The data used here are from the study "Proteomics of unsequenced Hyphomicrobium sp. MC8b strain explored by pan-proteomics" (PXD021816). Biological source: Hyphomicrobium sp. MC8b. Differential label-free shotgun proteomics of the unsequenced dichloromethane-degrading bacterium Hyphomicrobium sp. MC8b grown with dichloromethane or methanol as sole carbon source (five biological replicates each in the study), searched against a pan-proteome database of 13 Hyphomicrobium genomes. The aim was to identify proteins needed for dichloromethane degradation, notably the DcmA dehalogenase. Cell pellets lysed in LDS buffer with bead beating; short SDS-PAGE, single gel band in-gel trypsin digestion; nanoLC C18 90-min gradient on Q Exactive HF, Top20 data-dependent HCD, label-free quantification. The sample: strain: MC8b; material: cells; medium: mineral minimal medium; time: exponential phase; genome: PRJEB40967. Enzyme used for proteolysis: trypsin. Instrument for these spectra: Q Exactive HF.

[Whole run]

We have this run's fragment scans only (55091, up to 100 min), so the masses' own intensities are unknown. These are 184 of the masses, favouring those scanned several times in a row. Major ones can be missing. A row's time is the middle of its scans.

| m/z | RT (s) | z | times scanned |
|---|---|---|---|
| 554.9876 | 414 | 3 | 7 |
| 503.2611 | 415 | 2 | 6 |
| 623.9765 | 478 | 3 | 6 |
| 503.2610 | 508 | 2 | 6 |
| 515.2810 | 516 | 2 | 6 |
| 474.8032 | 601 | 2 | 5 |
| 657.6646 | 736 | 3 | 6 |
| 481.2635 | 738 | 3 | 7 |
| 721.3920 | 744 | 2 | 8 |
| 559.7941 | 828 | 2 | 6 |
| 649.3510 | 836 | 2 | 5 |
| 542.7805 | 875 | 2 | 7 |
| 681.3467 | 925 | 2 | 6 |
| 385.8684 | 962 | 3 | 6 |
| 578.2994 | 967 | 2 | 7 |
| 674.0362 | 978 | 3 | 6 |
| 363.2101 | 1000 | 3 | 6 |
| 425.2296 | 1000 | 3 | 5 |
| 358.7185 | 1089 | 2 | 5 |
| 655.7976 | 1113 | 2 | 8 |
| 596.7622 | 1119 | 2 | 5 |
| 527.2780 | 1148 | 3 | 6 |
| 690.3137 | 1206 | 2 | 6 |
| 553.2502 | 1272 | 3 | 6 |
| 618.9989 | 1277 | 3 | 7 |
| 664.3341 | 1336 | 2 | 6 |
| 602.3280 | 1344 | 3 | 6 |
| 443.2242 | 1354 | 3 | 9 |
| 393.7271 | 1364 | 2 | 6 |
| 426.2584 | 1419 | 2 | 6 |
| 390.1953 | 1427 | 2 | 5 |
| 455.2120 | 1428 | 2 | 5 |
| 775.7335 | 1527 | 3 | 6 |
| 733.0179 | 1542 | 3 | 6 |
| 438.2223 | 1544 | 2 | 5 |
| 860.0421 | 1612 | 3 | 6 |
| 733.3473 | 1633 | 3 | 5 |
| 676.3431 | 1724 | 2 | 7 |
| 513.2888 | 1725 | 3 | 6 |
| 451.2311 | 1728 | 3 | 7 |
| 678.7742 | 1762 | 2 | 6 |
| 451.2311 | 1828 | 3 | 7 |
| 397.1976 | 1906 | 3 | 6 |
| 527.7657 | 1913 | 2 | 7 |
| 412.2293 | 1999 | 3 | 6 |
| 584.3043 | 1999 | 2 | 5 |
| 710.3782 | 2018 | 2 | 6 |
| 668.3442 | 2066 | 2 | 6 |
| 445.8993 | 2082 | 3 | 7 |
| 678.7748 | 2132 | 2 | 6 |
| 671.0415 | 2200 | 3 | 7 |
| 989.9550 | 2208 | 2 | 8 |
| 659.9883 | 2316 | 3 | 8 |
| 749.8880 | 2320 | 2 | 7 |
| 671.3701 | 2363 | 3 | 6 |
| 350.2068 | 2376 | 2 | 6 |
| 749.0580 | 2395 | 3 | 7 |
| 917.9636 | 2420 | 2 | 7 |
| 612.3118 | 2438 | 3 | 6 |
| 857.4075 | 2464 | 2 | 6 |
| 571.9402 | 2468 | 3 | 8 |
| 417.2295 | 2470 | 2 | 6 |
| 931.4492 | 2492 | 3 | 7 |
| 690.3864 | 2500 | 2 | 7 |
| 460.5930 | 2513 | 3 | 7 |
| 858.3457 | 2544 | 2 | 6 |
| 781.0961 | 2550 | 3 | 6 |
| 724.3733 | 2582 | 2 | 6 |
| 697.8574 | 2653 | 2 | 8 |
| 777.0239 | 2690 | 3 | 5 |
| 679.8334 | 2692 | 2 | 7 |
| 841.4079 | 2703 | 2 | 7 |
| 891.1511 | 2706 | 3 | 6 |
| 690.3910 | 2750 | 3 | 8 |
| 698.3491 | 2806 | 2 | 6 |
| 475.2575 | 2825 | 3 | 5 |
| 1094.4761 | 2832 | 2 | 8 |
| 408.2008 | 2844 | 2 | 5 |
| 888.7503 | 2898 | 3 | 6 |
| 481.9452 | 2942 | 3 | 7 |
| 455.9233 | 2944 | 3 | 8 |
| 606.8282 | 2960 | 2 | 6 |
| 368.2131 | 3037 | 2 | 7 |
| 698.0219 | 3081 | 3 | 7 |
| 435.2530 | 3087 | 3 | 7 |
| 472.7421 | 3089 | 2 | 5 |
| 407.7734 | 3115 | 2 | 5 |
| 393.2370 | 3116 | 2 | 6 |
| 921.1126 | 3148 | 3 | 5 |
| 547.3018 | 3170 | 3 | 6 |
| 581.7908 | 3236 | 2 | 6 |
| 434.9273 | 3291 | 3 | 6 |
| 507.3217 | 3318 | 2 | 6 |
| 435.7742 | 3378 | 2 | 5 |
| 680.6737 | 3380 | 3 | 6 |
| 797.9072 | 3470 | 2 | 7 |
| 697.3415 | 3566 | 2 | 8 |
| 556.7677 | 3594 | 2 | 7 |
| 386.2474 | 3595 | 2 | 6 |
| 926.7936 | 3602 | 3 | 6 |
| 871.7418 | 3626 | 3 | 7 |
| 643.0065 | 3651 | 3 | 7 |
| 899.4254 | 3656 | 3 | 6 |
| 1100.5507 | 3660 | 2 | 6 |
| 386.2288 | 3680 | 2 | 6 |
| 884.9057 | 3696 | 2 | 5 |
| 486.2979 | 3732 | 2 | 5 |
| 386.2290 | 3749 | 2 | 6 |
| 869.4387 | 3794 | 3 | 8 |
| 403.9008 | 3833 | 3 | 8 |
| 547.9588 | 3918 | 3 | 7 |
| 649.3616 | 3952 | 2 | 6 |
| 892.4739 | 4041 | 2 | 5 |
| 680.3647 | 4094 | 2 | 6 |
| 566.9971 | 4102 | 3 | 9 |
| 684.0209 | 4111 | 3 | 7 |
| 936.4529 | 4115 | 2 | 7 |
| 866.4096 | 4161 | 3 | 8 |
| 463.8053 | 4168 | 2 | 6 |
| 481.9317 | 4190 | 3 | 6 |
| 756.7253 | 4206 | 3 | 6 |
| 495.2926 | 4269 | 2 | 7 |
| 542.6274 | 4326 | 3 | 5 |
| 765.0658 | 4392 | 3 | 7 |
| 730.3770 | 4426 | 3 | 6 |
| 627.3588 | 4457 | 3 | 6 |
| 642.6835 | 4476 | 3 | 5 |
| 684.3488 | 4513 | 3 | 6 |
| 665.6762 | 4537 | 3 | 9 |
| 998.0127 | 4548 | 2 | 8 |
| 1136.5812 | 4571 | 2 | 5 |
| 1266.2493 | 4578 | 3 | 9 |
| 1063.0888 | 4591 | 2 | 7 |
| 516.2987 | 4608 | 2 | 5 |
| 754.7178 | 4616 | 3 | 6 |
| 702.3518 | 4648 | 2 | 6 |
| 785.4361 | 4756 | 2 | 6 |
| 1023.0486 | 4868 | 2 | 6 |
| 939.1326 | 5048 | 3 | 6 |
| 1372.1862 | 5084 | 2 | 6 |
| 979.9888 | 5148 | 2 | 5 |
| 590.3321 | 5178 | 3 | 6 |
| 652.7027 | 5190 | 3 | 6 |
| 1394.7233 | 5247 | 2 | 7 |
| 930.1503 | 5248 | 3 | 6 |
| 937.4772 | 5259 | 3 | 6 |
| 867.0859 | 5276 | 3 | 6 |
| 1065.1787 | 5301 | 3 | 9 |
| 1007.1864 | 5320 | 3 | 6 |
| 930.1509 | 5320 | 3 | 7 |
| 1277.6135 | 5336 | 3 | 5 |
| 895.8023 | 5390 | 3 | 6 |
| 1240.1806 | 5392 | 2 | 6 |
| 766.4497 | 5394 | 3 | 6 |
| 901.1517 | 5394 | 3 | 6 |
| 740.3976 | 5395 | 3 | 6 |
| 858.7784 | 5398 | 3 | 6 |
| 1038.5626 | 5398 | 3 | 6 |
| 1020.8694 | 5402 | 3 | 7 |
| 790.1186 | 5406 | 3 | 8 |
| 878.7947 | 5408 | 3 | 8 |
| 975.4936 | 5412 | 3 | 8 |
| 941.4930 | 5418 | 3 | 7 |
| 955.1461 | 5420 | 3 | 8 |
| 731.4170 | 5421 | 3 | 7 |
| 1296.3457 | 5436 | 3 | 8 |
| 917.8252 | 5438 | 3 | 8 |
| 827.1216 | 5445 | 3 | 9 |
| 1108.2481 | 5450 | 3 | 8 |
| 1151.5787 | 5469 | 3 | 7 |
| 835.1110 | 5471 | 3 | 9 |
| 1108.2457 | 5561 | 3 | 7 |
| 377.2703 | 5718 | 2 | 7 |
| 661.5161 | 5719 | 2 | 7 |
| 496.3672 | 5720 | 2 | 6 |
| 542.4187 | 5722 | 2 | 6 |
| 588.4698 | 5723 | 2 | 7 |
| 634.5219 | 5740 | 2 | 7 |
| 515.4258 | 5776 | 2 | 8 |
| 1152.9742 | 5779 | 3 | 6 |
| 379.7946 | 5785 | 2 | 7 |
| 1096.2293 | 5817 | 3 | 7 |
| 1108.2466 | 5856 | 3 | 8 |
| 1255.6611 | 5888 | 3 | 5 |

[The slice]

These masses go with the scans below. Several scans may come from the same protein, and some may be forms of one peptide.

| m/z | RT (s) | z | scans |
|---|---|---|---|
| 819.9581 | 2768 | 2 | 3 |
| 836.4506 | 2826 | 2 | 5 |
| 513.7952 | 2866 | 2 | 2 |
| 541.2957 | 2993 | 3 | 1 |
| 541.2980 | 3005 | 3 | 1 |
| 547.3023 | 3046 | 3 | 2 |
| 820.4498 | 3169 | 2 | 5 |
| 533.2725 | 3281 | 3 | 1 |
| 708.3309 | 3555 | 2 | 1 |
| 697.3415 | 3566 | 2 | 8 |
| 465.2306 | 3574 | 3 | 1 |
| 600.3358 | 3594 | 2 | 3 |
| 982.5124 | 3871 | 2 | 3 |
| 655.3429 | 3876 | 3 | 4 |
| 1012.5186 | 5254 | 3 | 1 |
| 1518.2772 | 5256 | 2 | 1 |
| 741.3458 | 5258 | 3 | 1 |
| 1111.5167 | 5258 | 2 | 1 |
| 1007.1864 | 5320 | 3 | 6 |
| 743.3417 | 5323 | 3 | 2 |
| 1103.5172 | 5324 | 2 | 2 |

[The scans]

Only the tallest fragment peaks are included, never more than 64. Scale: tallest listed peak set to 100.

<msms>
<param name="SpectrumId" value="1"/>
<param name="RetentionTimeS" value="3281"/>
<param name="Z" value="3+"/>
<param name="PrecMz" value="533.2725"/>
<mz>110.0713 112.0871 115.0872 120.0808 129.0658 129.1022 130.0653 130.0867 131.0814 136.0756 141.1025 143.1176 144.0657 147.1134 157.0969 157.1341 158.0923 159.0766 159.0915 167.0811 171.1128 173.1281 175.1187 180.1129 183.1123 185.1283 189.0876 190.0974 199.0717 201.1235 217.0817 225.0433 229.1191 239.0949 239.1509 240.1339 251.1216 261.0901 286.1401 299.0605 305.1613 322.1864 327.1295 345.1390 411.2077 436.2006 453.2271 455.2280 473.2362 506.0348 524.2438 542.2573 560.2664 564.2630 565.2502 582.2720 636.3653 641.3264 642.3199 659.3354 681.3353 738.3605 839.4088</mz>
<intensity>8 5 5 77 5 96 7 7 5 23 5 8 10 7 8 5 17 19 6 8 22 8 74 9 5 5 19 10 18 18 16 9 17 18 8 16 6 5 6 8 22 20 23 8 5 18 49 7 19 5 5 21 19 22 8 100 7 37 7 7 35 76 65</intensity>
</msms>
Peptide: DTQKSVVTGVEMFR as its M+1 isotope 99%
Source protein: Elongation factor Tu (tuf, A0A1I7ND00, Hyphomicrobium facile)
Annotated peaks:
- 112.0871: imm(R-NH3)
- 120.0808: imm(F)
- 129.1022: int GV-CO
- 131.0814: int TG-CO
- 157.0969: int GV
- 158.0923: y1-NH3
- 159.0766: int TG
- 173.1281: int VT-CO
- 175.1187: y1
- 183.1123: int VT-H2O
- 189.0876: a2
- 199.0717: b2-H2O
- 201.1235: int VT
- 217.0817: b2
- 229.1191: int VE
- 261.0901: int EM
- 286.1401: int GVE
- 305.1613: y2-NH3
- 322.1864: y2
- 327.1295: b3-H2O
- 345.1390: b3
- 436.2006: y3-NH3
- 453.2271: y3
- 455.2280: b4-H2O
- 473.2362: b4
- 542.2573: b5-H2O
- 560.2664: b5
- 564.2630: y4-H2O
- 565.2502: y4-NH3
- 582.2720: y4
- 641.3264: b6-H2O
- 659.3354: b6
- 681.3353: y5
- 738.3605: y6
- 839.4088: y7

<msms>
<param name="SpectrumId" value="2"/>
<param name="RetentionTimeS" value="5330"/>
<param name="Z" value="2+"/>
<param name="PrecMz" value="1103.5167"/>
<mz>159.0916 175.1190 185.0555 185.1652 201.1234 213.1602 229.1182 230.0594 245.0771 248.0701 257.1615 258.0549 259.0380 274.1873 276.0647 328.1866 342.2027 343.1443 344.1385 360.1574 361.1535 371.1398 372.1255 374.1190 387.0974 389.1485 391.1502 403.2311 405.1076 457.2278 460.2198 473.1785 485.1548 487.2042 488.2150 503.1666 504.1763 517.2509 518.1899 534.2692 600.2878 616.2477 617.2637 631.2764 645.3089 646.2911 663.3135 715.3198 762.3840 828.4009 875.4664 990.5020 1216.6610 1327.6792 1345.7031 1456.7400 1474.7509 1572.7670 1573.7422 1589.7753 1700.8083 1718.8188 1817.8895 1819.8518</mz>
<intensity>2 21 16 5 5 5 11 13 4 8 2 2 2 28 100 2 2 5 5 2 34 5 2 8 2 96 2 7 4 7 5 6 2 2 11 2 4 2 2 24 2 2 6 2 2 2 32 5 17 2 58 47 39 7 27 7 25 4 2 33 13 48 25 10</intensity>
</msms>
Peptide: C[Carbamidomethyl]DIVEDEELLDLVEMEVR 99%
Source protein: Elongation factor Tu (tuf, A0A1I7ND00, Hyphomicrobium facile)
Annotated peaks:
- 175.1190: y1
- 185.1652: int IV-CO
- 201.1234: int DI-CO
- 213.1602: int IV
- 229.1182: int DI
- 245.0771: int ED
- 248.0701: a2
- 257.1615: y2-NH3
- 258.0549: b2-H2O
- 274.1873: y2
- 276.0647: b2
- 328.1866: int DIV
- 342.2027: int IVE
- 360.1574: int VEM
- 361.1535: a3
- 371.1398: b3-H2O
- 374.1190: int EDE
- 389.1485: b3
- 403.2311: y3
- 457.2278: int DIVE
- 460.2198: a4
- 487.2042: int DEEL
- 488.2150: b4
- 534.2692: y4
- 617.2637: b5
- 645.3089: y5-H2O
- 646.2911: y5-NH3
- 663.3135: y5
- 762.3840: y6
- 875.4664: y7
- 990.5020: y8
- 1216.6610: y10
- 1345.7031: y11
- 1456.7400: y12-H2O
- 1474.7509: y12
- 1589.7753: y13
- 1700.8083: y14-H2O
- 1718.8188: y14
- 1817.8895: y15

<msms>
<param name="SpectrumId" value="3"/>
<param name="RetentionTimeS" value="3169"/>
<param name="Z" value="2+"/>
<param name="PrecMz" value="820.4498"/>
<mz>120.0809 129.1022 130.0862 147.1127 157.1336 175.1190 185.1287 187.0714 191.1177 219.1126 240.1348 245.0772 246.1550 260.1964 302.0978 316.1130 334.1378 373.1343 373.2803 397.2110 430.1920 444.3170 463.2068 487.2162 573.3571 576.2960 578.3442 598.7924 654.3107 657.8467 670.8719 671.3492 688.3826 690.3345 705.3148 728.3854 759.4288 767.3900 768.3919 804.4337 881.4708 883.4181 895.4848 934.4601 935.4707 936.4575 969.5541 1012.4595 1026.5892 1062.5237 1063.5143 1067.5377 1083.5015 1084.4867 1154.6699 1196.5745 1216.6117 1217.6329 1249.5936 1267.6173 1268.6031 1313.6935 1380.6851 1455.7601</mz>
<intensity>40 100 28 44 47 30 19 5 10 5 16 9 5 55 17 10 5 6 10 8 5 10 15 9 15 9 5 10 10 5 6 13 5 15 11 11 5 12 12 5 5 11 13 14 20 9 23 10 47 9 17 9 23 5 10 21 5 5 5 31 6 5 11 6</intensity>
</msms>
Peptide: ALN[Deamidated]GEKGPLADEAIIK 99%
Source protein: Elongation factor Tu (tuf, A0A1I7ND00, Hyphomicrobium facile)
Annotated peaks:
- 129.1022: y1-H2O
- 130.0862: y1-NH3
- 147.1127: y1
- 157.1336: a2
- 185.1287: b2
- 187.0714: int GE
- 245.0772: int DE
- 260.1964: y2
- 302.0978: int N[Deamidated]GE
- 316.1130: int ADE
- 373.2803: y3
- 430.1920: int N[Deamidated]GEK
- 444.3170: y4
- 573.3571: y5
- 598.7924: b12++
- 654.3107: b7-NH3
- 670.8719: y13++
- 688.3826: y6
- 728.3854: y14++
- 759.4288: y7
- 768.3919: b8
- 881.4708: b9
- 935.4707: b10-NH3
- 969.5541: y9
- 1026.5892: y10
- 1067.5377: b11
- 1154.6699: y11
- 1196.5745: b12
- 1249.5936: b13-H2O
- 1267.6173: b13
- 1380.6851: b14
- 1455.7601: y14

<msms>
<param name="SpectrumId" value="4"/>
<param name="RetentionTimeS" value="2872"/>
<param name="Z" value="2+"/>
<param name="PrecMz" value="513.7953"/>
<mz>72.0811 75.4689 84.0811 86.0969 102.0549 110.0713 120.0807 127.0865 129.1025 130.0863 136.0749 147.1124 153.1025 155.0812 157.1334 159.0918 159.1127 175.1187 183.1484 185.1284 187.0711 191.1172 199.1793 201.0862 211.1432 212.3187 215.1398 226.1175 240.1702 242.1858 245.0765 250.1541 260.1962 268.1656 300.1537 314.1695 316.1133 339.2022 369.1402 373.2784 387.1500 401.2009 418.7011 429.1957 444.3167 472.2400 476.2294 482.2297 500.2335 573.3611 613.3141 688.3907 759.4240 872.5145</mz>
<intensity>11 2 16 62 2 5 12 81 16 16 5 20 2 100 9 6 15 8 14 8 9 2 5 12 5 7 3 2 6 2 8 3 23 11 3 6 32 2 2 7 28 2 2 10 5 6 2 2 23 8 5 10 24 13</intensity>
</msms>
Against scan 3, this peptide measures about 613.31 Da lighter. Shared peaks include scan 3's y1, y2, y3, y4, y5, y6 and y7. Moved by the same mass: scan 3's b8 to 155.0812 (b2 here), b9 to 268.1656 (b3 here).
Peptide: GPLADEAIIK 99%
Source protein: Elongation factor Tu (tuf, A0A1I7ND00, Hyphomicrobium facile)
Annotated peaks:
- 84.0811: imm(K-NH3)
- 86.0969: imm(L/I)
- 102.0549: imm(E)
- 127.0865: a2
- 129.1025: y1-H2O
- 130.0863: y1-NH3
- 147.1124: y1
- 155.0812: b2
- 157.1334: int LA-CO
- 183.1484: int PL-CO
- 185.1284: int LA
- 187.0711: int AD
- 201.0862: int EA
- 211.1432: int PL
- 240.1702: a3
- 242.1858: y2-H2O
- 245.0765: int DE
- 250.1541: b3-H2O
- 260.1962: y2
- 268.1656: b3
- 300.1537: int LAD
- 314.1695: int EAI
- 316.1133: int ADE
- 339.2022: b4
- 373.2784: y3
- 387.1500: int ADEA
- 429.1957: int LADE
- 444.3167: y4
- 573.3611: y5
- 688.3907: y6
- 759.4240: y7
- 872.5145: y8

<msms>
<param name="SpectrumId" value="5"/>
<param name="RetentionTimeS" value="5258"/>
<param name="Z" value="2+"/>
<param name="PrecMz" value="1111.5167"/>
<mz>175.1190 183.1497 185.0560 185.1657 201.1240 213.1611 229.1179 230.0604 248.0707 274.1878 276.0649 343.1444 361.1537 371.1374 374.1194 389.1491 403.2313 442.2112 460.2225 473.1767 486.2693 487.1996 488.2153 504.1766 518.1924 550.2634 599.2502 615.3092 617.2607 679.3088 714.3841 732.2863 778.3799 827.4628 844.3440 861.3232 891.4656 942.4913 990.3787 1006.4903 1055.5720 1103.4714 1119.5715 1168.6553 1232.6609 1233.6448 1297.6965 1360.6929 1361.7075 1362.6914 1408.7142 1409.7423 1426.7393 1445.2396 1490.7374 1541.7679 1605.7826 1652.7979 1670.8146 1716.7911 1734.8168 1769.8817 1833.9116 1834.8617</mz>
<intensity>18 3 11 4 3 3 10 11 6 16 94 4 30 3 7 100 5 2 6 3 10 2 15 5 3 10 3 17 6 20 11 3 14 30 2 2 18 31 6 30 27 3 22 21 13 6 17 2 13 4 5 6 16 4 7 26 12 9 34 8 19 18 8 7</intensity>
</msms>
Relative to scan 2, this peptide measures about 16.00 Da heavier. Shared peaks include scan 2's b2, b3, b4, b5, y1, y2 and y3. Moved by the same mass: that scan's y4 to 550.2634, y5 to 679.3088, y6 to 778.3799, y7 to 891.4656, y8 to 1006.4903.
Peptide: C[Carbamidomethyl]DIVEDEELLDLVEM[Oxidation]EVR 99%
Source protein: Elongation factor Tu (tuf, A0A1I7ND00, Hyphomicrobium facile)
Annotated peaks:
- 175.1190: y1
- 185.1657: int IV-CO
- 201.1240: int DI-CO
- 213.1611: int IV
- 229.1179: int DI
- 248.0707: a2
- 274.1878: y2
- 276.0649: b2
- 361.1537: a3
- 371.1374: b3-H2O
- 374.1194: int EDE
- 389.1491: b3
- 403.2313: y3
- 460.2225: a4
- 486.2693: y4-CH4SO
- 488.2153: b4
- 550.2634: y4
- 599.2502: b5-H2O
- 615.3092: y5-CH4SO
- 617.2607: b5
- 679.3088: y5
- 714.3841: y6-CH4SO
- 732.2863: b6
- 778.3799: y6
- 827.4628: y7-CH4SO
- 861.3232: b7
- 891.4656: y7
- 942.4913: y8-CH4SO
- 990.3787: b8
- 1006.4903: y8
- 1055.5720: y9-CH4SO
- 1103.4714: b9
- 1119.5715: y9
- 1168.6553: y10-CH4SO
- 1232.6609: y10
- 1297.6965: y11-CH4SO
- 1361.7075: y11
- 1426.7393: y12-CH4SO
- 1490.7374: y12
- 1541.7679: y13-CH4SO
- 1605.7826: y13
- 1670.8146: y14-CH4SO
- 1716.7911: y14-H2O
- 1734.8168: y14
- 1769.8817: y15-CH4SO
- 1833.9116: y15

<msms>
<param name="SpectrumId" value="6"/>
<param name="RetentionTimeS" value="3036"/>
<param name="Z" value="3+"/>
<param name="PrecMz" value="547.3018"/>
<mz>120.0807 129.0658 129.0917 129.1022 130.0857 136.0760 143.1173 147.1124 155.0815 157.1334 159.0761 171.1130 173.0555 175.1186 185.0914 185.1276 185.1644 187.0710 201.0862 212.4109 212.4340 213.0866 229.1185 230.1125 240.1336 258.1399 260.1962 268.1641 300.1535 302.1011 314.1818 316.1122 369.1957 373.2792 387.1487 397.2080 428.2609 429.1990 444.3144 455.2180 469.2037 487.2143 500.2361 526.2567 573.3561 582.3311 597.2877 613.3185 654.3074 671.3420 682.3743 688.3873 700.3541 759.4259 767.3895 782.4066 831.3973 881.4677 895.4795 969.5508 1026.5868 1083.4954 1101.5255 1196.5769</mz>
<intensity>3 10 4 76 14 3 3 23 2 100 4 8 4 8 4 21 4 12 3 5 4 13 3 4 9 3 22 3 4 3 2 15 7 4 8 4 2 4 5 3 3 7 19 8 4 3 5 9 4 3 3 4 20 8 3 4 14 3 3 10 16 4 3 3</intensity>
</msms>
Same neutral mass as scan 3, in a different charge state, but 2 min earlier. Shared peaks include that scan's y2, y3, y4, y5, y6, y7, y9 and y10.
Peptide: ALN[Deamidated]GEKGPLADEAIIK 98%
Source protein: Elongation factor Tu (tuf, A0A1I7ND00, Hyphomicrobium facile)
Annotated peaks:
- 129.1022: y1-H2O
- 130.0857: y1-NH3
- 147.1124: y1
- 155.0815: int GP
- 157.1334: a2
- 159.0761: int GE-CO
- 173.0555: int N[Deamidated]G
- 185.1276: b2
- 187.0710: int GE
- 201.0862: int EA
- 229.1185: int LN[Deamidated]
- 260.1962: y2
- 268.1641: int GPL
- 300.1535: b3
- 316.1122: int ADE
- 373.2792: y3
- 387.1487: int ADEA
- 397.2080: int PLAD
- 429.1990: int LADE
- 444.3144: y4
- 573.3561: y5
- 597.2877: b6-NH3
- 654.3074: b7-NH3
- 671.3420: b7
- 688.3873: y6
- 759.4259: y7
- 881.4677: b9
- 969.5508: y9
- 1026.5868: y10
- 1196.5769: b12

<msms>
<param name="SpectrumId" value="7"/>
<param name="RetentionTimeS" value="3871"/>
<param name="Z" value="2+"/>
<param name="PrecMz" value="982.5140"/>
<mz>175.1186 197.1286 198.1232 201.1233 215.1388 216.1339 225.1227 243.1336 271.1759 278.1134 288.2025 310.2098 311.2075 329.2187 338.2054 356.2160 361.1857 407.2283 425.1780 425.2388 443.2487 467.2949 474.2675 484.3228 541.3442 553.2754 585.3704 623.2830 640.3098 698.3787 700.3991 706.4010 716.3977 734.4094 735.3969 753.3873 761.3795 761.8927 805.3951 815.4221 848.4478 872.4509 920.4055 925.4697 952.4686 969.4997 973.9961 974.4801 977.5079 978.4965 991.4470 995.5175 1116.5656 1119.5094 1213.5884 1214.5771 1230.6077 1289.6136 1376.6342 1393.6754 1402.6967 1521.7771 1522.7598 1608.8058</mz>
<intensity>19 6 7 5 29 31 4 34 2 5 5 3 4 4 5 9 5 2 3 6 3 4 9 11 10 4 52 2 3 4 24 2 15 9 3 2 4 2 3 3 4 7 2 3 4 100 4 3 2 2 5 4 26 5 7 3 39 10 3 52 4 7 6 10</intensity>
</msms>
Peptide: ELLSKYNFPGDDTPVIR 99%
Source protein: Elongation factor Tu (tuf, A0A1I7ND00, Hyphomicrobium facile)
Annotated peaks:
- 175.1186: y1
- 197.1286: int PV
- 198.1232: int SK-H2O
- 201.1233: int LS
- 215.1388: a2
- 216.1339: int SK
- 225.1227: b2-H2O
- 243.1336: b2
- 271.1759: y2-NH3
- 278.1134: int YN
- 288.2025: y2
- 310.2098: int PVI
- 311.2075: int LSK-H2O
- 329.2187: int LSK
- 338.2054: b3-H2O
- 356.2160: b3
- 425.1780: int YNF
- 425.2388: b4-H2O
- 443.2487: b4
- 467.2949: y4-NH3
- 484.3228: y4
- 553.2754: int KYNF
- 585.3704: y5
- 700.3991: y6
- 716.3977: b6-H2O
- 734.4094: b6
- 761.3795: y13++
- 815.4221: y7
- 848.4478: b7
- 872.4509: y8
- 952.4686: y9-NH3
- 969.4997: y9
- 973.9961: prec-NH3++
- 977.5079: b8-H2O
- 978.4965: b8-NH3
- 995.5175: b8
- 1116.5656: y10
- 1213.5884: y11-NH3
- 1230.6077: y11
- 1376.6342: y12-NH3
- 1393.6754: y12
- 1521.7771: y13
- 1608.8058: y14

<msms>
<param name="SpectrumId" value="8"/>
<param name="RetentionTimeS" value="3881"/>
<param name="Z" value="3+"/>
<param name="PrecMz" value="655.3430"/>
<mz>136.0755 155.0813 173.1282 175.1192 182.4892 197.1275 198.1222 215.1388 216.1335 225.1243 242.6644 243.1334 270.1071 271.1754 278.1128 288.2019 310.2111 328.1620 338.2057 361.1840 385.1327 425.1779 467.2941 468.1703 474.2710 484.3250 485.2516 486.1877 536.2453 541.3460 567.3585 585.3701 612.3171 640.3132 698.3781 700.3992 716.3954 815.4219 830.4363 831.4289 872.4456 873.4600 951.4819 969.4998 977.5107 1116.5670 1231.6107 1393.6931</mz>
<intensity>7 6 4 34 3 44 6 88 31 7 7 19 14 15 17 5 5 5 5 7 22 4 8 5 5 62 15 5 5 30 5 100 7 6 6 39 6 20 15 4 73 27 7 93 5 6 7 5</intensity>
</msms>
The same neutral mass as scan 7, in a different charge state and at about the same time. The peaks in common include scan 7's y2, y4, y5, y6, y7, y8, y9 and y10.
Peptide: ELLSKYNFPGDDTPVIR 99%
Source protein: Elongation factor Tu (tuf, A0A1I7ND00, Hyphomicrobium facile)
Annotated peaks:
- 136.0755: imm(Y)
- 155.0813: int PG
- 175.1192: y1
- 197.1275: int PV
- 198.1222: int SK-H2O
- 215.1388: a2
- 216.1335: int SK
- 225.1243: b2-H2O
- 242.6644: y4++
- 243.1334: b2
- 270.1071: int PGD
- 271.1754: y2-NH3
- 278.1128: int YN
- 288.2019: y2
- 310.2111: int PVI
- 338.2057: b3-H2O
- 385.1327: int PGDD
- 425.1779: int YNF
- 467.2941: y4-NH3
- 484.3250: y4
- 485.2516: y9++
- 567.3585: y5-H2O
- 585.3701: y5
- 700.3992: y6
- 716.3954: b6-H2O
- 815.4219: y7
- 830.4363: b7-H2O
- 831.4289: b7-NH3
- 872.4456: y8
- 951.4819: y9-H2O
- 969.4998: y9
- 977.5107: b8-H2O
- 1116.5670: y10

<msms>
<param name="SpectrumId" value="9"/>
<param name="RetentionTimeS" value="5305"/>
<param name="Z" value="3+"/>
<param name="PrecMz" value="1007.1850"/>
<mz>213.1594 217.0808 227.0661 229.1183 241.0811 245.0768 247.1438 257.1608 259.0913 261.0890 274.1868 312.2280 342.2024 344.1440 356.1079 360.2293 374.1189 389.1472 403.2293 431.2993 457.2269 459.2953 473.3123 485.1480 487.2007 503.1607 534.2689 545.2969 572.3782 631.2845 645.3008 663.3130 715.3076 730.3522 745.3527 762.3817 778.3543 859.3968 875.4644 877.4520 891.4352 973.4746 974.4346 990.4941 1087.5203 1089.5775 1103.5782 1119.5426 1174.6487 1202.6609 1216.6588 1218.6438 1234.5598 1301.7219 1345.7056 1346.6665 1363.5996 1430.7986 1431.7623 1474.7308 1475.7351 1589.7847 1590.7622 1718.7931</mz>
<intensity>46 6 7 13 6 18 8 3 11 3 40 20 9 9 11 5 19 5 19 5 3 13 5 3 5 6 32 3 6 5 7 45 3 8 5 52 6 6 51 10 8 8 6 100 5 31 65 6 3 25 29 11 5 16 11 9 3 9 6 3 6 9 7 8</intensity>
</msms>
Compared with scan 2, the neutral mass is about 813.51 Da heavier. Recurring here: scan 2's y6, y7, y8, y10, y11, y12, y13 and y14. Moved by the same mass: that scan's b2 to 1089.5775 (b9 here), b3 to 1202.6609 (b10 here), b4 to 1301.7219 (b11 here).
Peptide: IVVFLNKC[Carbamidomethyl]DIVEDEELLDLVEMEVR 99%
Source protein: Elongation factor Tu (tuf, A0A1I7ND00, Hyphomicrobium facile)
Annotated peaks:
- 213.1594: b2
- 217.0808: int ED-CO
- 227.0661: int ED-H2O
- 229.1183: int DI
- 241.0811: int EE-H2O
- 245.0768: int ED
- 247.1438: int VF
- 257.1608: y2-NH3
- 259.0913: int EE
- 261.0890: int EM
- 274.1868: y2
- 312.2280: b3
- 342.2024: int IVE
- 344.1440: int VED
- 356.1079: int EDE-H2O
- 360.2293: int VFL
- 374.1189: int EDE
- 389.1472: int C[Carbamidomethyl]DI
- 403.2293: y3
- 431.2993: a4
- 457.2269: int DIVE
- 459.2953: b4
- 487.2007: int DEEL
- 503.1607: int EDEE
- 534.2689: y4
- 545.2969: b9++
- 572.3782: b5
- 645.3008: y5-H2O
- 663.3130: y5
- 745.3527: y6-NH3
- 762.3817: y6
- 875.4644: y7
- 973.4746: y8-NH3
- 990.4941: y8
- 1089.5775: b9
- 1103.5782: y9
- 1202.6609: b10
- 1216.6588: y10
- 1301.7219: b11
- 1345.7056: y11
- 1474.7308: y12
- 1475.7351: y12 isotope
- 1589.7847: y13
- 1718.7931: y14

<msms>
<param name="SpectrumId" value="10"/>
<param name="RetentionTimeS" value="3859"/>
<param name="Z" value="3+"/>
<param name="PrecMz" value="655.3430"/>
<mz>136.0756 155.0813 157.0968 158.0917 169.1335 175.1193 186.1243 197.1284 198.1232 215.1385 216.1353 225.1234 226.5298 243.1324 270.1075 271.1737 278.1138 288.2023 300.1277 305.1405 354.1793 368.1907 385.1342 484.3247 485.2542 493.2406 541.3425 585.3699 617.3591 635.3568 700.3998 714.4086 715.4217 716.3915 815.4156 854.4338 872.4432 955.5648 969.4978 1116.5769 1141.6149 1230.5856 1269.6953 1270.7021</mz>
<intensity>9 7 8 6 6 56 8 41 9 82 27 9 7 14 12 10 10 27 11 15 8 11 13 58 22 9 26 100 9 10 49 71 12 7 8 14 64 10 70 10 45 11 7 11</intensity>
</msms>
The same precursor as scan 8 and at about the same time. The peaks in common include that scan's y4, y5, y6, y7, y8, y9, y9++ and y10.
Peptide: ELLSKYNFPGDDTPVIR 99%
Source protein: Elongation factor Tu (tuf, A0A1I7ND00, Hyphomicrobium facile)
Annotated peaks:
- 136.0756: imm(Y)
- 155.0813: int PG
- 158.0917: y1-NH3
- 169.1335: int PV-CO
- 175.1193: y1
- 197.1284: int PV
- 198.1232: int SK-H2O
- 215.1385: a2
- 216.1353: int SK
- 225.1234: b2-H2O
- 243.1324: b2
- 270.1075: int PGD
- 271.1737: y2-NH3
- 278.1138: int YN
- 288.2023: y2
- 385.1342: int PGDD
- 484.3247: y4
- 485.2542: y9++
- 493.2406: int SKYN
- 585.3699: y5
- 700.3998: y6
- 716.3915: b6-H2O
- 815.4156: y7
- 854.4338: y8-H2O
- 872.4432: y8
- 969.4978: y9
- 1116.5769: y10

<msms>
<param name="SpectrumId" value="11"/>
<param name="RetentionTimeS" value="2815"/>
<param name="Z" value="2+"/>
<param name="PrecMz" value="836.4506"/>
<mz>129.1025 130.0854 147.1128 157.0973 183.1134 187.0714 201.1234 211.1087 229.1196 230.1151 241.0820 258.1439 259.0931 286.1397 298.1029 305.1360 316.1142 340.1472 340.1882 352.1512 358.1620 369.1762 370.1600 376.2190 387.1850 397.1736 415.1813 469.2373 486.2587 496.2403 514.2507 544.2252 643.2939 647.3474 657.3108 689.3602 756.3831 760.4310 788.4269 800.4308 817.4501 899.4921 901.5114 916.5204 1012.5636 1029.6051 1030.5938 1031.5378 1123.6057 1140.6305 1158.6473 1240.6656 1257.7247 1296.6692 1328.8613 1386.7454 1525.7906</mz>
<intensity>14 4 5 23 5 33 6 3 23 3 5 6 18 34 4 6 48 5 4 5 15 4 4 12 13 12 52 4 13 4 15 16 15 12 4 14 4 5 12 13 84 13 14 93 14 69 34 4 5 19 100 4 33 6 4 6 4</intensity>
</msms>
Peptide: VGEEVEIVGLRDTQK 50%; VGEEVEIVGIRDTQK 50%
Source protein: Elongation factor Tu (tuf, A0A1I7ND00, Hyphomicrobium facile)
Annotated peaks, assuming the first:
- 129.1025: a2
- 130.0854: y1-NH3
- 147.1128: y1
- 157.0973: b2
- 187.0714: int GE
- 201.1234: int EV-CO
- 211.1087: int EV-H2O
- 229.1196: int EV
- 230.1151: int TQ
- 241.0820: int EE-H2O
- 258.1439: a3
- 259.0931: int EE
- 286.1397: b3
- 298.1029: int GEE-H2O
- 316.1142: int GEE
- 340.1472: int EEV-H2O
- 358.1620: int EEV
- 376.2190: y3
- 387.1850: a4
- 397.1736: b4-H2O
- 415.1813: b4
- 486.2587: a5
- 496.2403: b5-H2O
- 514.2507: b5
- 643.2939: b6
- 647.3474: y5
- 756.3831: b7
- 760.4310: y6
- 800.4308: y7-NH3
- 817.4501: y7
- 899.4921: y8-NH3
- 916.5204: y8
- 1029.6051: y9
- 1140.6305: y10-H2O
- 1158.6473: y10
- 1257.7247: y11
- 1296.6692: b12
- 1525.7906: b14

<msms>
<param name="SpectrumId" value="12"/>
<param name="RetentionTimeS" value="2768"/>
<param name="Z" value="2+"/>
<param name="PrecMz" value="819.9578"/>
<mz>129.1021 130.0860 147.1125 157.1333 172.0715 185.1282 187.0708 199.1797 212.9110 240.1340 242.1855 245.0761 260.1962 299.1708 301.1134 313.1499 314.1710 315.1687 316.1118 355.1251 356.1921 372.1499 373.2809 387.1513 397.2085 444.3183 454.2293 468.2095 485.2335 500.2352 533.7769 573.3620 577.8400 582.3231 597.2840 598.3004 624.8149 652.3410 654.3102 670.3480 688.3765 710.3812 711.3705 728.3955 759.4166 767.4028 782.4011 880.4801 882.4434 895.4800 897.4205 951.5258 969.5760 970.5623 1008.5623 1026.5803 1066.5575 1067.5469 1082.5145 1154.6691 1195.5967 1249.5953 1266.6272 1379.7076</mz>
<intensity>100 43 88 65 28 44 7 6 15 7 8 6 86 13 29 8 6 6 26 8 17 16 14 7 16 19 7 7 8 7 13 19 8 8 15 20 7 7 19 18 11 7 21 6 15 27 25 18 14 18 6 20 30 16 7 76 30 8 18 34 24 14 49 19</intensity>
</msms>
Relative to scan 6, the neutral mass is about 0.98 Da lighter. Shared peaks include scan 6's y1, y2, y3, y4, y5, y6, y7 and y10. Shifted by that mass: scan 6's b3 to 299.1708, b7 to 670.3480, b9 to 880.4801, b12 to 1195.5967.
Peptide: ALNGEKGPLADEAIIK 99%
Source protein: Elongation factor Tu (tuf, A0A1I7ND00, Hyphomicrobium facile)
Annotated peaks:
- 129.1021: y1-H2O
- 130.0860: y1-NH3
- 147.1125: y1
- 157.1333: a2
- 172.0715: int NG
- 185.1282: b2
- 187.0708: int GE
- 242.1855: y2-H2O
- 245.0761: int DE
- 260.1962: y2
- 299.1708: b3
- 301.1134: int NGE
- 314.1710: int EAI
- 316.1118: int ADE
- 356.1921: b4
- 373.2809: y3
- 387.1513: int ADEA
- 397.2085: int PLAD
- 444.3183: y4
- 468.2095: b5-NH3
- 485.2335: b5
- 533.7769: b11++
- 573.3620: y5
- 577.8400: y11++
- 597.2840: int PLADEA
- 598.3004: b12++
- 624.8149: b13-H2O++
- 652.3410: b7-H2O
- 670.3480: b7
- 688.3765: y6
- 759.4166: y7
- 767.4028: b8
- 880.4801: b9
- 951.5258: b10
- 1008.5623: y10-H2O
- 1026.5803: y10
- 1066.5575: b11
- 1154.6691: y11
- 1195.5967: b12
- 1249.5953: b13-NH3
- 1266.6272: b13
- 1379.7076: b14

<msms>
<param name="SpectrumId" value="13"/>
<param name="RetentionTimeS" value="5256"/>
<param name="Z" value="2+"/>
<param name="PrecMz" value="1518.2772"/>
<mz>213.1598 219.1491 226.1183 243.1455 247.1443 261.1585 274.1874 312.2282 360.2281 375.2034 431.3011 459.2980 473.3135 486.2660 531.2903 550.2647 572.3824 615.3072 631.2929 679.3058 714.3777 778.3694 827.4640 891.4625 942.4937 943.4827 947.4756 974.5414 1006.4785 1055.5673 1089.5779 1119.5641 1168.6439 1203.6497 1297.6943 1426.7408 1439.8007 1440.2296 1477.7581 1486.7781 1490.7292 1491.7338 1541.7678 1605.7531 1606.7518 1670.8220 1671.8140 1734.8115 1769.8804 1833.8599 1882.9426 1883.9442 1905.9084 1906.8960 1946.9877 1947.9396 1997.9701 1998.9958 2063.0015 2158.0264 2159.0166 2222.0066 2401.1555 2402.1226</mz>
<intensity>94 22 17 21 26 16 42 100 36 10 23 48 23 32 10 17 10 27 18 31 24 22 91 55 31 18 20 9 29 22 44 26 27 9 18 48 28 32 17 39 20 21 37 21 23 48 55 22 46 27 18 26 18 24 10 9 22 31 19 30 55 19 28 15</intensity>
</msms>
Relative to scan 9, this peptide measures about 16.01 Da heavier. The peaks in common include that scan's b2, b3, b4, b5, b9 and y2. Shifted by that mass: that scan's y4 to 550.2647, y5 to 679.3058, y7 to 891.4625, y8 to 1006.4785, y9 to 1119.5641.
Peptide: IVVFLNKC[Carbamidomethyl]DIVEDEELLDLVEM[Oxidation]EVR 99%
Source protein: Elongation factor Tu (tuf, A0A1I7ND00, Hyphomicrobium facile)
Annotated peaks:
- 213.1598: b2
- 274.1874: y2
- 312.2282: b3
- 360.2281: int VFL
- 375.2034: int FLN
- 431.3011: a4
- 459.2980: b4
- 486.2660: y4-CH4SO
- 550.2647: y4
- 572.3824: b5
- 615.3072: y5-CH4SO
- 679.3058: y5
- 714.3777: y6-CH4SO
- 778.3694: y6
- 827.4640: y7-CH4SO
- 891.4625: y7
- 942.4937: y8-CH4SO
- 974.5414: b8
- 1006.4785: y8
- 1055.5673: y9-CH4SO
- 1089.5779: b9
- 1119.5641: y9
- 1297.6943: y11-CH4SO
- 1426.7408: y12-CH4SO
- 1490.7292: y12
- 1491.7338: y12 isotope
- 1541.7678: y13-CH4SO
- 1605.7531: y13
- 1606.7518: y13 isotope
- 1734.8115: y14
- 1769.8804: y15-CH4SO
- 1833.8599: y15
- 1946.9877: y16
- 2158.0264: y18-CH4SO
- 2159.0166: y18-CH4SO isotope
- 2222.0066: y18

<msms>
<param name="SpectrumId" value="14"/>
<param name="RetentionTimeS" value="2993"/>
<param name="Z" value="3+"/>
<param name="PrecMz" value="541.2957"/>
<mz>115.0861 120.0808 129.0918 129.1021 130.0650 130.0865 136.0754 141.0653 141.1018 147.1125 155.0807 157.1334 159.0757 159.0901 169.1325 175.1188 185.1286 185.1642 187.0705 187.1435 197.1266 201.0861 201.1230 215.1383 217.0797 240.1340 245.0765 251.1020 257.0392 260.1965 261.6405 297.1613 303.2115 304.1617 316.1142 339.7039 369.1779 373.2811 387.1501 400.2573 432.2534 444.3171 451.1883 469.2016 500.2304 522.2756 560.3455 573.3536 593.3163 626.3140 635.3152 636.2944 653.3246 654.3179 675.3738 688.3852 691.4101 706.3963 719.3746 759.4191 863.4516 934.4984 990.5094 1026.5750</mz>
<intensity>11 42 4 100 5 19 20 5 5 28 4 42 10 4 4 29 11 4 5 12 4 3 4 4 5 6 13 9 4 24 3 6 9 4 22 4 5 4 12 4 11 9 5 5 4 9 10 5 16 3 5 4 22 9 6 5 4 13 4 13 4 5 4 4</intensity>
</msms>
Compared with scan 12, the neutral mass is about 17.04 Da lighter. Recurring here: scan 12's y1, y2, y3, y4, y5, y6, y7 and y10. Shifted by that mass: scan 12's b7 to 653.3246, b9 to 863.4516, b10 to 934.4984.
Peptide: ALN[Ammonia-loss]GEKGPLADEAIIK 70%
Source protein: Elongation factor Tu (tuf, A0A1I7ND00, Hyphomicrobium facile), if the peptide is right
Annotated peaks:
- 129.1021: y1-H2O
- 130.0865: y1-NH3
- 147.1125: y1
- 157.1334: a2
- 185.1286: b2
- 187.1435: y3++
- 260.1965: y2
- 316.1142: int ADE
- 373.2811: y3
- 387.1501: int ADEA
- 444.3171: y4
- 451.1883: b5-NH3
- 573.3536: y5
- 635.3152: b7-H2O
- 636.2944: b7-NH3
- 653.3246: b7
- 688.3852: y6
- 719.3746: y14++
- 759.4191: y7
- 863.4516: b9
- 934.4984: b10
- 1026.5750: y10

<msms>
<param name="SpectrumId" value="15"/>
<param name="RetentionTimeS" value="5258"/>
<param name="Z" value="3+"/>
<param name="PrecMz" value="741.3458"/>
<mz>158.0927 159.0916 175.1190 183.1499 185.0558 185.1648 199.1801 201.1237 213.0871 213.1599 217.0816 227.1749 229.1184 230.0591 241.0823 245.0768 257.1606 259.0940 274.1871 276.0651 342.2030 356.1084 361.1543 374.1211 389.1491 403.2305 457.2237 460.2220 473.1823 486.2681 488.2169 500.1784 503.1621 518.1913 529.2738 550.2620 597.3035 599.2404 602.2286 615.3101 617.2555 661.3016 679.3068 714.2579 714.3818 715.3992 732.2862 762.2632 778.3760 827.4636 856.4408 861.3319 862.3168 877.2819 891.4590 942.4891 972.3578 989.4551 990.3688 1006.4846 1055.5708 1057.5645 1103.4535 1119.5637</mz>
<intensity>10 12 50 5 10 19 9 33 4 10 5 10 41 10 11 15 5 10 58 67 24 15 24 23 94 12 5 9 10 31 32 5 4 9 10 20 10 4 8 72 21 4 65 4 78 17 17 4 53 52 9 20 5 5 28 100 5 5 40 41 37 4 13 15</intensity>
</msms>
Same neutral mass as scan 5, at another charge and at about the same time. The peaks in common include scan 5's y2, y3, y4, y5, y6, y7, y8 and y9.
Peptide: C[Carbamidomethyl]DIVEDEELLDLVEM[Oxidation]EVR 99%
Source protein: Elongation factor Tu (tuf, A0A1I7ND00, Hyphomicrobium facile)
Annotated peaks:
- 158.0927: y1-NH3
- 175.1190: y1
- 185.1648: int IV-CO
- 199.1801: int LL-CO
- 201.1237: int DI-CO
- 213.1599: int IV
- 217.0816: int ED-CO
- 227.1749: int LL
- 229.1184: int DI
- 241.0823: int EE-H2O
- 245.0768: int ED
- 257.1606: y2-NH3
- 259.0940: int EE
- 274.1871: y2
- 276.0651: b2
- 342.2030: int IVE
- 356.1084: int EDE-H2O
- 361.1543: a3
- 374.1211: int EDE
- 389.1491: b3
- 403.2305: y3
- 460.2220: a4
- 486.2681: y4-CH4SO
- 488.2169: b4
- 503.1621: int EDEE
- 550.2620: y4
- 615.3101: y5-CH4SO
- 617.2555: b5
- 661.3016: y5-H2O
- 679.3068: y5
- 714.3818: y6-CH4SO
- 732.2862: b6
- 778.3760: y6
- 827.4636: y7-CH4SO
- 861.3319: b7
- 891.4590: y7
- 942.4891: y8-CH4SO
- 972.3578: b8-H2O
- 989.4551: y8-NH3
- 990.3688: b8
- 1006.4846: y8
- 1055.5708: y9-CH4SO
- 1103.4535: b9
- 1119.5637: y9

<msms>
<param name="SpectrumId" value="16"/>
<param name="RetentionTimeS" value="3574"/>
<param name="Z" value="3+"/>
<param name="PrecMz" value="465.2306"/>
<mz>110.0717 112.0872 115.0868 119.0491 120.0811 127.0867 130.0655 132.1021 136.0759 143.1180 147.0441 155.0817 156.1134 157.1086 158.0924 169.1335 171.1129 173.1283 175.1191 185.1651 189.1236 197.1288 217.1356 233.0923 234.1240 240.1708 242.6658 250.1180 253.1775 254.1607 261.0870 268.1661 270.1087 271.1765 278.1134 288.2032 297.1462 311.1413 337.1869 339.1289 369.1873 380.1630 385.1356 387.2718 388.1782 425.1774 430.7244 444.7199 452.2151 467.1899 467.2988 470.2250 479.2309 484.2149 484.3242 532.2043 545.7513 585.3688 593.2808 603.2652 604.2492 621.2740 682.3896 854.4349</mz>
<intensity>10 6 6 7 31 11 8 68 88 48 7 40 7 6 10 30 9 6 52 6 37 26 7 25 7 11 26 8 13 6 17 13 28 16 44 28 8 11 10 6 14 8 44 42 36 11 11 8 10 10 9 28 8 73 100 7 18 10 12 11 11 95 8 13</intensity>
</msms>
Relative to scan 8, the neutral mass is about 570.34 Da lighter. Recurring here: that scan's y1, y2, y4, y4++ and y5.
Peptide: YNFPGDDTPVIR 99%
Source protein: Elongation factor Tu (tuf, A0A1I7ND00, Hyphomicrobium facile)
Annotated peaks:
- 112.0872: imm(R-NH3)
- 120.0811: imm(F)
- 136.0759: imm(Y)
- 157.1086: y1-H2O
- 158.0924: y1-NH3
- 175.1191: y1
- 242.6658: y4++
- 250.1180: a2
- 261.0870: b2-NH3
- 270.1087: int PGD
- 271.1765: y2-NH3
- 278.1134: b2
- 288.2032: y2
- 385.1356: int PGDD
- 387.2718: y3
- 425.1774: b3
- 467.2988: y4-NH3
- 484.3242: y4
- 585.3688: y5
- 682.3896: y6-H2O
- 854.4349: y8-H2O

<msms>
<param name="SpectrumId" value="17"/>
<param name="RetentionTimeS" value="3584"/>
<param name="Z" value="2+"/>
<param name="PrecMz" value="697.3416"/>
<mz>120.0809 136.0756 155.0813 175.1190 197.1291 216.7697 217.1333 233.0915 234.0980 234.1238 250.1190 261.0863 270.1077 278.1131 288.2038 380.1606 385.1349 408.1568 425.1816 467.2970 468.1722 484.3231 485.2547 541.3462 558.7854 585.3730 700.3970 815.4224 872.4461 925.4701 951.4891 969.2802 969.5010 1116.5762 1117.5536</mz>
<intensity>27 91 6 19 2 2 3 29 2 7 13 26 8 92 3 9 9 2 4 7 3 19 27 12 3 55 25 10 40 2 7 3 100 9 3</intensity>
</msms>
The same neutral mass as scan 16, at another charge and at about the same time. Recurring here: scan 16's b2, b3, y1, y2, y4 and y5.
Peptide: YNFPGDDTPVIR 99%
Source protein: Elongation factor Tu (tuf, A0A1I7ND00, Hyphomicrobium facile)
Annotated peaks:
- 120.0809: imm(F)
- 136.0756: imm(Y)
- 155.0813: int PG
- 175.1190: y1
- 197.1291: int PV
- 250.1190: a2
- 261.0863: b2-NH3
- 270.1077: int PGD
- 278.1131: b2
- 288.2038: y2
- 385.1349: int PGDD
- 408.1568: b3-NH3
- 425.1816: b3
- 467.2970: y4-NH3
- 484.3231: y4
- 485.2547: y9++
- 558.7854: y10++
- 585.3730: y5
- 700.3970: y6
- 815.4224: y7
- 872.4461: y8
- 951.4891: y9-H2O
- 969.5010: y9
- 1116.5762: y10

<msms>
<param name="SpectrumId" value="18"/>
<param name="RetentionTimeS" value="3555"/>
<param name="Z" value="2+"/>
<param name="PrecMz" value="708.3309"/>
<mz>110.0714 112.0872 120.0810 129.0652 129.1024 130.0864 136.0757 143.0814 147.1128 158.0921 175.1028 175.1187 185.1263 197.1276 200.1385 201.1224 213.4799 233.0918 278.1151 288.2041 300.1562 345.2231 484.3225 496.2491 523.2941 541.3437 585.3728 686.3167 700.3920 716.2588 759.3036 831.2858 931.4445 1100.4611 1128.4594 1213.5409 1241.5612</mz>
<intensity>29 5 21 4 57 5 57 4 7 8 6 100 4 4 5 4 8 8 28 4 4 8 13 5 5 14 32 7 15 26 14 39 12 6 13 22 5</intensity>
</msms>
Compared with scan 16, this peptide measures about 21.98 Da heavier. Recurring here: that scan's b2, y1, y2, y4 and y5.
Peptide: YNFPGDDTPVIR and a sodium ion in place of a proton (+21.982 Da), position not fixed by the fragments 90%
Source protein: Elongation factor Tu (tuf, A0A1I7ND00, Hyphomicrobium facile)
Annotated peaks:
- 112.0872: imm(R-NH3)
- 120.0810: imm(F)
- 136.0757: imm(Y)
- 158.0921: y1-NH3
- 175.1187: y1
- 197.1276: int PV
- 278.1151: b2
- 288.2041: y2
- 484.3225: y4
- 496.2491: y9++
- 585.3728: y5
- 700.3920: y6
- 716.2588: b6
- 831.2858: b7
- 1100.4611: a10
- 1128.4594: b10
- 1213.5409: a11
- 1241.5612: b11

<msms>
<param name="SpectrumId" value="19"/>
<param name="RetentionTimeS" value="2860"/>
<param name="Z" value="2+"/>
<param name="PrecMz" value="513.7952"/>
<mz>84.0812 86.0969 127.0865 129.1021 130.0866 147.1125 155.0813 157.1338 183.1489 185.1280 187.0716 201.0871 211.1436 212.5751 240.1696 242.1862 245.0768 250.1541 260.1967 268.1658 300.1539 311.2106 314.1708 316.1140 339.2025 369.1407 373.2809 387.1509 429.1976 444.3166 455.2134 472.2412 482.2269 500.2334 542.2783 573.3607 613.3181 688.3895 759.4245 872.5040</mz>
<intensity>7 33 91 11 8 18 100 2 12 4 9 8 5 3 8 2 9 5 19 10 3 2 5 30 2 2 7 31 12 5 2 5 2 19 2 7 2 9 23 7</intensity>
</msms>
Same precursor as scan 4 and at about the same time. Recurring here: scan 4's y1, y2, y3, y4, y5, y6, y7 and y8.
Peptide: GPLADEAIIK 99%
Source protein: Elongation factor Tu (tuf, A0A1I7ND00, Hyphomicrobium facile)
Annotated peaks:
- 84.0812: imm(K-NH3)
- 86.0969: imm(L/I)
- 127.0865: a2
- 129.1021: y1-H2O
- 130.0866: y1-NH3
- 147.1125: y1
- 155.0813: b2
- 157.1338: int LA-CO
- 183.1489: int PL-CO
- 185.1280: int LA
- 187.0716: int AD
- 201.0871: int EA
- 211.1436: int PL
- 240.1696: a3
- 242.1862: y2-H2O
- 245.0768: int DE
- 250.1541: b3-H2O
- 260.1967: y2
- 268.1658: b3
- 300.1539: int LAD
- 314.1708: int EAI
- 316.1140: int ADE
- 339.2025: b4
- 373.2809: y3
- 387.1509: int ADEA
- 429.1976: int LADE
- 444.3166: y4
- 573.3607: y5
- 688.3895: y6
- 759.4245: y7
- 872.5040: y8

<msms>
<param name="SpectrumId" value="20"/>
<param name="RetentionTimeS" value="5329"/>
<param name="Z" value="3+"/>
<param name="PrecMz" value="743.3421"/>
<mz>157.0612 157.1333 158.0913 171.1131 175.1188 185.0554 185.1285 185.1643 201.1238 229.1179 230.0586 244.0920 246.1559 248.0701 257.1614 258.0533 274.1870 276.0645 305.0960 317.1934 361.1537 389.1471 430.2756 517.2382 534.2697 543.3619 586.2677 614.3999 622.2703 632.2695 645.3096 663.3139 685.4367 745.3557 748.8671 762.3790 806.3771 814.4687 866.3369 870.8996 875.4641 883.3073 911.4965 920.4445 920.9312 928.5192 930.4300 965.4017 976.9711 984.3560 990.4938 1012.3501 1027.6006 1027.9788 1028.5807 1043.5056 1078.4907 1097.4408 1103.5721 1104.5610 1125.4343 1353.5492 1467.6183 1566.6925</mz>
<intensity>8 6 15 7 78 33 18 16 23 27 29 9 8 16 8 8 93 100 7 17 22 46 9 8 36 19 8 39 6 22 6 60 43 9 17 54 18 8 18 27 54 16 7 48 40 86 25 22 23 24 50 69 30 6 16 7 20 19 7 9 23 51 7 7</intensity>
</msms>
Compared with scan 2, the neutral mass is about 21.99 Da heavier. Shared peaks include scan 2's b3, y1, y2, y4, y5, y6, y7 and y8.
Peptide: C[Carbamidomethyl]DIVEDEELLDLVEMEVR with a sodium ion in place of a proton (+21.982 Da); the site is not settled 90%
Source protein: Elongation factor Tu (tuf, A0A1I7ND00, Hyphomicrobium facile)
Annotated peaks:
- 158.0913: y1-NH3
- 175.1188: y1
- 201.1238: int DI-CO
- 229.1179: int DI
- 248.0701: a2
- 257.1614: y2-NH3
- 258.0533: b2-H2O
- 274.1870: y2
- 276.0645: b2
- 361.1537: a3
- 389.1471: b3
- 517.2382: y4-NH3
- 534.2697: y4
- 645.3096: y5-H2O
- 663.3139: y5
- 745.3557: y6-NH3
- 748.8671: y12++
- 762.3790: y6
- 806.3771: y13++
- 870.8996: y14++
- 875.4641: y7
- 883.3073: b7
- 920.4445: y15++
- 976.9711: y16++
- 984.3560: a8
- 990.4938: y8
- 1012.3501: b8
- 1097.4408: a9
- 1103.5721: y9
- 1125.4343: b9
- 1353.5492: b11

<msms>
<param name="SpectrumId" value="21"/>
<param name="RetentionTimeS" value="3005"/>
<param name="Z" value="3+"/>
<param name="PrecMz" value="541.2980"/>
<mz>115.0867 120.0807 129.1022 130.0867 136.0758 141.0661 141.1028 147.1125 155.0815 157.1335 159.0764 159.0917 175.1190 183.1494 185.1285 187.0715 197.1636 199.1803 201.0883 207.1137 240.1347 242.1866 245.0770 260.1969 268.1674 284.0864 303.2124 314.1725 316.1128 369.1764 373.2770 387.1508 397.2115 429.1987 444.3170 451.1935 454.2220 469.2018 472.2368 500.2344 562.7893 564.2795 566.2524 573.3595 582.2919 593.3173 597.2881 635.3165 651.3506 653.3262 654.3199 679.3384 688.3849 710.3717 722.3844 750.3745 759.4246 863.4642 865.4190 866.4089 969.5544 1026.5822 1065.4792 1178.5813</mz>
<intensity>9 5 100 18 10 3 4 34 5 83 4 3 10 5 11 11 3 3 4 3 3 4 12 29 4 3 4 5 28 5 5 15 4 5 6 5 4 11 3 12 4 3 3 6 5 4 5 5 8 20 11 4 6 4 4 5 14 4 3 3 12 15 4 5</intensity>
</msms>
Relative to scan 12, the neutral mass is about 17.03 Da lighter. Shared peaks include that scan's y1, y2, y3, y4, y5, y6, y7 and y10. Moved by the same mass: scan 12's b7 to 653.3262, b8 to 750.3745, b9 to 863.4642, b12 to 1178.5813.
Peptide: ALN[Ammonia-loss]GEKGPLADEAIIK 70%
Source protein: Elongation factor Tu (tuf, A0A1I7ND00, Hyphomicrobium facile), if the peptide is right
Annotated peaks:
- 129.1022: y1-H2O
- 130.0867: y1-NH3
- 147.1125: y1
- 155.0815: int GP
- 157.1335: a2
- 159.0764: int GE-CO
- 185.1285: b2
- 187.0715: int GE
- 201.0883: int EA
- 242.1866: y2-H2O
- 245.0770: int DE
- 260.1969: y2
- 268.1674: int GPL
- 284.0864: int N[Ammonia-loss]GE
- 314.1725: int EAI
- 316.1128: int ADE
- 373.2770: y3
- 387.1508: int ADEA
- 429.1987: int LADE
- 444.3170: y4
- 573.3595: y5
- 597.2881: int PLADEA
- 635.3165: b7-H2O
- 653.3262: b7
- 688.3849: y6
- 710.3717: y14-H2O++
- 722.3844: a8
- 750.3745: b8
- 759.4246: y7
- 863.4642: b9
- 969.5544: y9
- 1026.5822: y10
- 1178.5813: b12

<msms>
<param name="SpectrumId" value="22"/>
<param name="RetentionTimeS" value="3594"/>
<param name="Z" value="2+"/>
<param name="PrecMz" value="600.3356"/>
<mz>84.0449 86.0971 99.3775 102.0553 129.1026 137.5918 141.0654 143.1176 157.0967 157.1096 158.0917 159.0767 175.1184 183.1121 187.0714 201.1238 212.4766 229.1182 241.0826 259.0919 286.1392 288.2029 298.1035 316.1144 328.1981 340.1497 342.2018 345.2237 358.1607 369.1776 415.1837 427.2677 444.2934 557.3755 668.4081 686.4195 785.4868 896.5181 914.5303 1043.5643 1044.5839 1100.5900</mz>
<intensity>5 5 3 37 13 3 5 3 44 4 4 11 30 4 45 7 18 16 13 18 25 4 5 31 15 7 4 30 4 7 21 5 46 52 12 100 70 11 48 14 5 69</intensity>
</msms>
Peptide: VGEEVEIVGLR 50%; VGEEVEIVGIR 50%
Source protein: Elongation factor Tu (tuf, A0A1I7ND00, Hyphomicrobium facile)
Annotated peaks, assuming the first:
- 84.0449: imm(E-H2O)
- 86.0971: imm(L/I)
- 102.0553: imm(E)
- 129.1026: a2
- 157.0967: b2
- 157.1096: y1-H2O
- 158.0917: y1-NH3
- 159.0767: int GE-CO
- 175.1184: y1
- 187.0714: int GE
- 201.1238: int EV-CO
- 229.1182: int EV
- 241.0826: int EE-H2O
- 259.0919: int EE
- 286.1392: b3
- 288.2029: y2
- 298.1035: int GEE-H2O
- 316.1144: int GEE
- 328.1981: y3-NH3
- 340.1497: int EEV-H2O
- 342.2018: int VEI
- 345.2237: y3
- 358.1607: int EEV
- 415.1837: b4
- 427.2677: y4-NH3
- 444.2934: y4
- 557.3755: y5
- 668.4081: y6-H2O
- 686.4195: y6
- 785.4868: y7
- 896.5181: y8-H2O
- 914.5303: y8
- 1043.5643: y9
- 1100.5900: y10

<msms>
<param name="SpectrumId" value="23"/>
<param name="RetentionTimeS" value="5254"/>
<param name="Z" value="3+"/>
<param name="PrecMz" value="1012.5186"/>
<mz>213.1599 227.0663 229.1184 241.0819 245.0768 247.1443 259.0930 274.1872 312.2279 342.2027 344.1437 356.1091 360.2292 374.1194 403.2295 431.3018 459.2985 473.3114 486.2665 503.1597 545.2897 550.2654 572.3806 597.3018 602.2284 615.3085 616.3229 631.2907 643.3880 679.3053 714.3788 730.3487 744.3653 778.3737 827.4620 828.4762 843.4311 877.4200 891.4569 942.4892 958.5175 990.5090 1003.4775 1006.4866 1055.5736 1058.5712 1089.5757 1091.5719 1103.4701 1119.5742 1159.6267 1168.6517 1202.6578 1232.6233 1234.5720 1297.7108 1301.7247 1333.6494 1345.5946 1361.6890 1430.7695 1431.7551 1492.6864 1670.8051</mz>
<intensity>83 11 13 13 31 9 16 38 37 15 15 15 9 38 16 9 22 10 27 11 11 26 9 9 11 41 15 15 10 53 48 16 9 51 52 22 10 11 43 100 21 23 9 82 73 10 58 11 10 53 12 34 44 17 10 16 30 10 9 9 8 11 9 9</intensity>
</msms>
The same neutral mass as scan 13, in a different charge state and at about the same time. Recurring here: that scan's b9, y2, y4, y5, y6, y7, y8 and y9.
Peptide: IVVFLNKC[Carbamidomethyl]DIVEDEELLDLVEM[Oxidation]EVR 98%
Source protein: Elongation factor Tu (tuf, A0A1I7ND00, Hyphomicrobium facile)
Annotated peaks:
- 213.1599: b2
- 227.0663: int ED-H2O
- 229.1184: int DI
- 241.0819: int EE-H2O
- 245.0768: int ED
- 247.1443: int VF
- 259.0930: int EE
- 274.1872: y2
- 312.2279: b3
- 342.2027: int IVE
- 344.1437: int VED
- 356.1091: int EDE-H2O
- 360.2292: int VFL
- 374.1194: int EDE
- 403.2295: y3
- 431.3018: a4
- 459.2985: b4
- 486.2665: y4-CH4SO
- 503.1597: int EDEE
- 545.2897: b9++
- 550.2654: y4
- 572.3806: b5
- 615.3085: y5-CH4SO
- 679.3053: y5
- 714.3788: y6-CH4SO
- 778.3737: y6
- 827.4620: y7-CH4SO
- 891.4569: y7
- 942.4892: y8-CH4SO
- 1006.4866: y8
- 1055.5736: y9-CH4SO
- 1089.5757: b9
- 1119.5742: y9
- 1168.6517: y10-CH4SO
- 1202.6578: b10
- 1301.7247: b11
- 1361.6890: y11
- 1430.7695: b12
- 1670.8051: y14-CH4SO

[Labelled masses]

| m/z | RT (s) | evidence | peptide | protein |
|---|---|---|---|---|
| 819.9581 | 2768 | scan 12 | ALNGEKGPLADEAIIK | tuf |
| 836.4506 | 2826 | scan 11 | VGEEVEIVGLRDTQK (I or L uncertain) | tuf |
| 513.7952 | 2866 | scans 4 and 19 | GPLADEAIIK | tuf |
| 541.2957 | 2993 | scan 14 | ALN[Ammonia-loss]GEKGPLADEAIIK (uncertain) | tuf, if the peptide is right |
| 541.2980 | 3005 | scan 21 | ALN[Ammonia-loss]GEKGPLADEAIIK (uncertain) | tuf, if the peptide is right |
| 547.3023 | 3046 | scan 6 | ALN[Deamidated]GEKGPLADEAIIK | tuf |
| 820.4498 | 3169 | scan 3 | ALN[Deamidated]GEKGPLADEAIIK | tuf |
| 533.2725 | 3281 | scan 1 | DTQKSVVTGVEMFR as its M+1 isotope | tuf |
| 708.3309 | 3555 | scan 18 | YNFPGDDTPVIR with a sodium ion in place of a proton (+21.982 Da) (unlocalised) | tuf |
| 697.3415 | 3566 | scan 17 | YNFPGDDTPVIR | tuf |
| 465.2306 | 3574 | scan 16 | YNFPGDDTPVIR | tuf |
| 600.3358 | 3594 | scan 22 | VGEEVEIVGLR (I or L uncertain) | tuf |
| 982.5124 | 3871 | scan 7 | ELLSKYNFPGDDTPVIR | tuf |
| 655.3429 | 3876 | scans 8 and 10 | ELLSKYNFPGDDTPVIR | tuf |
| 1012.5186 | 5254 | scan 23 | IVVFLNKC[Carbamidomethyl]DIVEDEELLDLVEM[Oxidation]EVR | tuf |
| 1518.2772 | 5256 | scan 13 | IVVFLNKC[Carbamidomethyl]DIVEDEELLDLVEM[Oxidation]EVR | tuf |
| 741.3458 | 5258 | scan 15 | C[Carbamidomethyl]DIVEDEELLDLVEM[Oxidation]EVR | tuf |
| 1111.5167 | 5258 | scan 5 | C[Carbamidomethyl]DIVEDEELLDLVEM[Oxidation]EVR | tuf |
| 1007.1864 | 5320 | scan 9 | IVVFLNKC[Carbamidomethyl]DIVEDEELLDLVEMEVR | tuf |
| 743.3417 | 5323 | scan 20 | C[Carbamidomethyl]DIVEDEELLDLVEMEVR plus a sodium ion in place of a proton (+21.982 Da), site not determined | tuf |
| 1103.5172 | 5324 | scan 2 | C[Carbamidomethyl]DIVEDEELLDLVEMEVR | tuf |

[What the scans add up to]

- Scans 1, 2, 3, 4, 5, 6, 7, 8, 9, 10, 11, 12, 13, 15, 16, 17, 18, 19, 20, 22 and 23: 9 peptides of Elongation factor Tu (tuf, A0A1I7ND00, Hyphomicrobium facile). These scans cover residues 137-178, 184-199 and 247-271 of its 402 residues. Scans 14 and 21 may belong here too.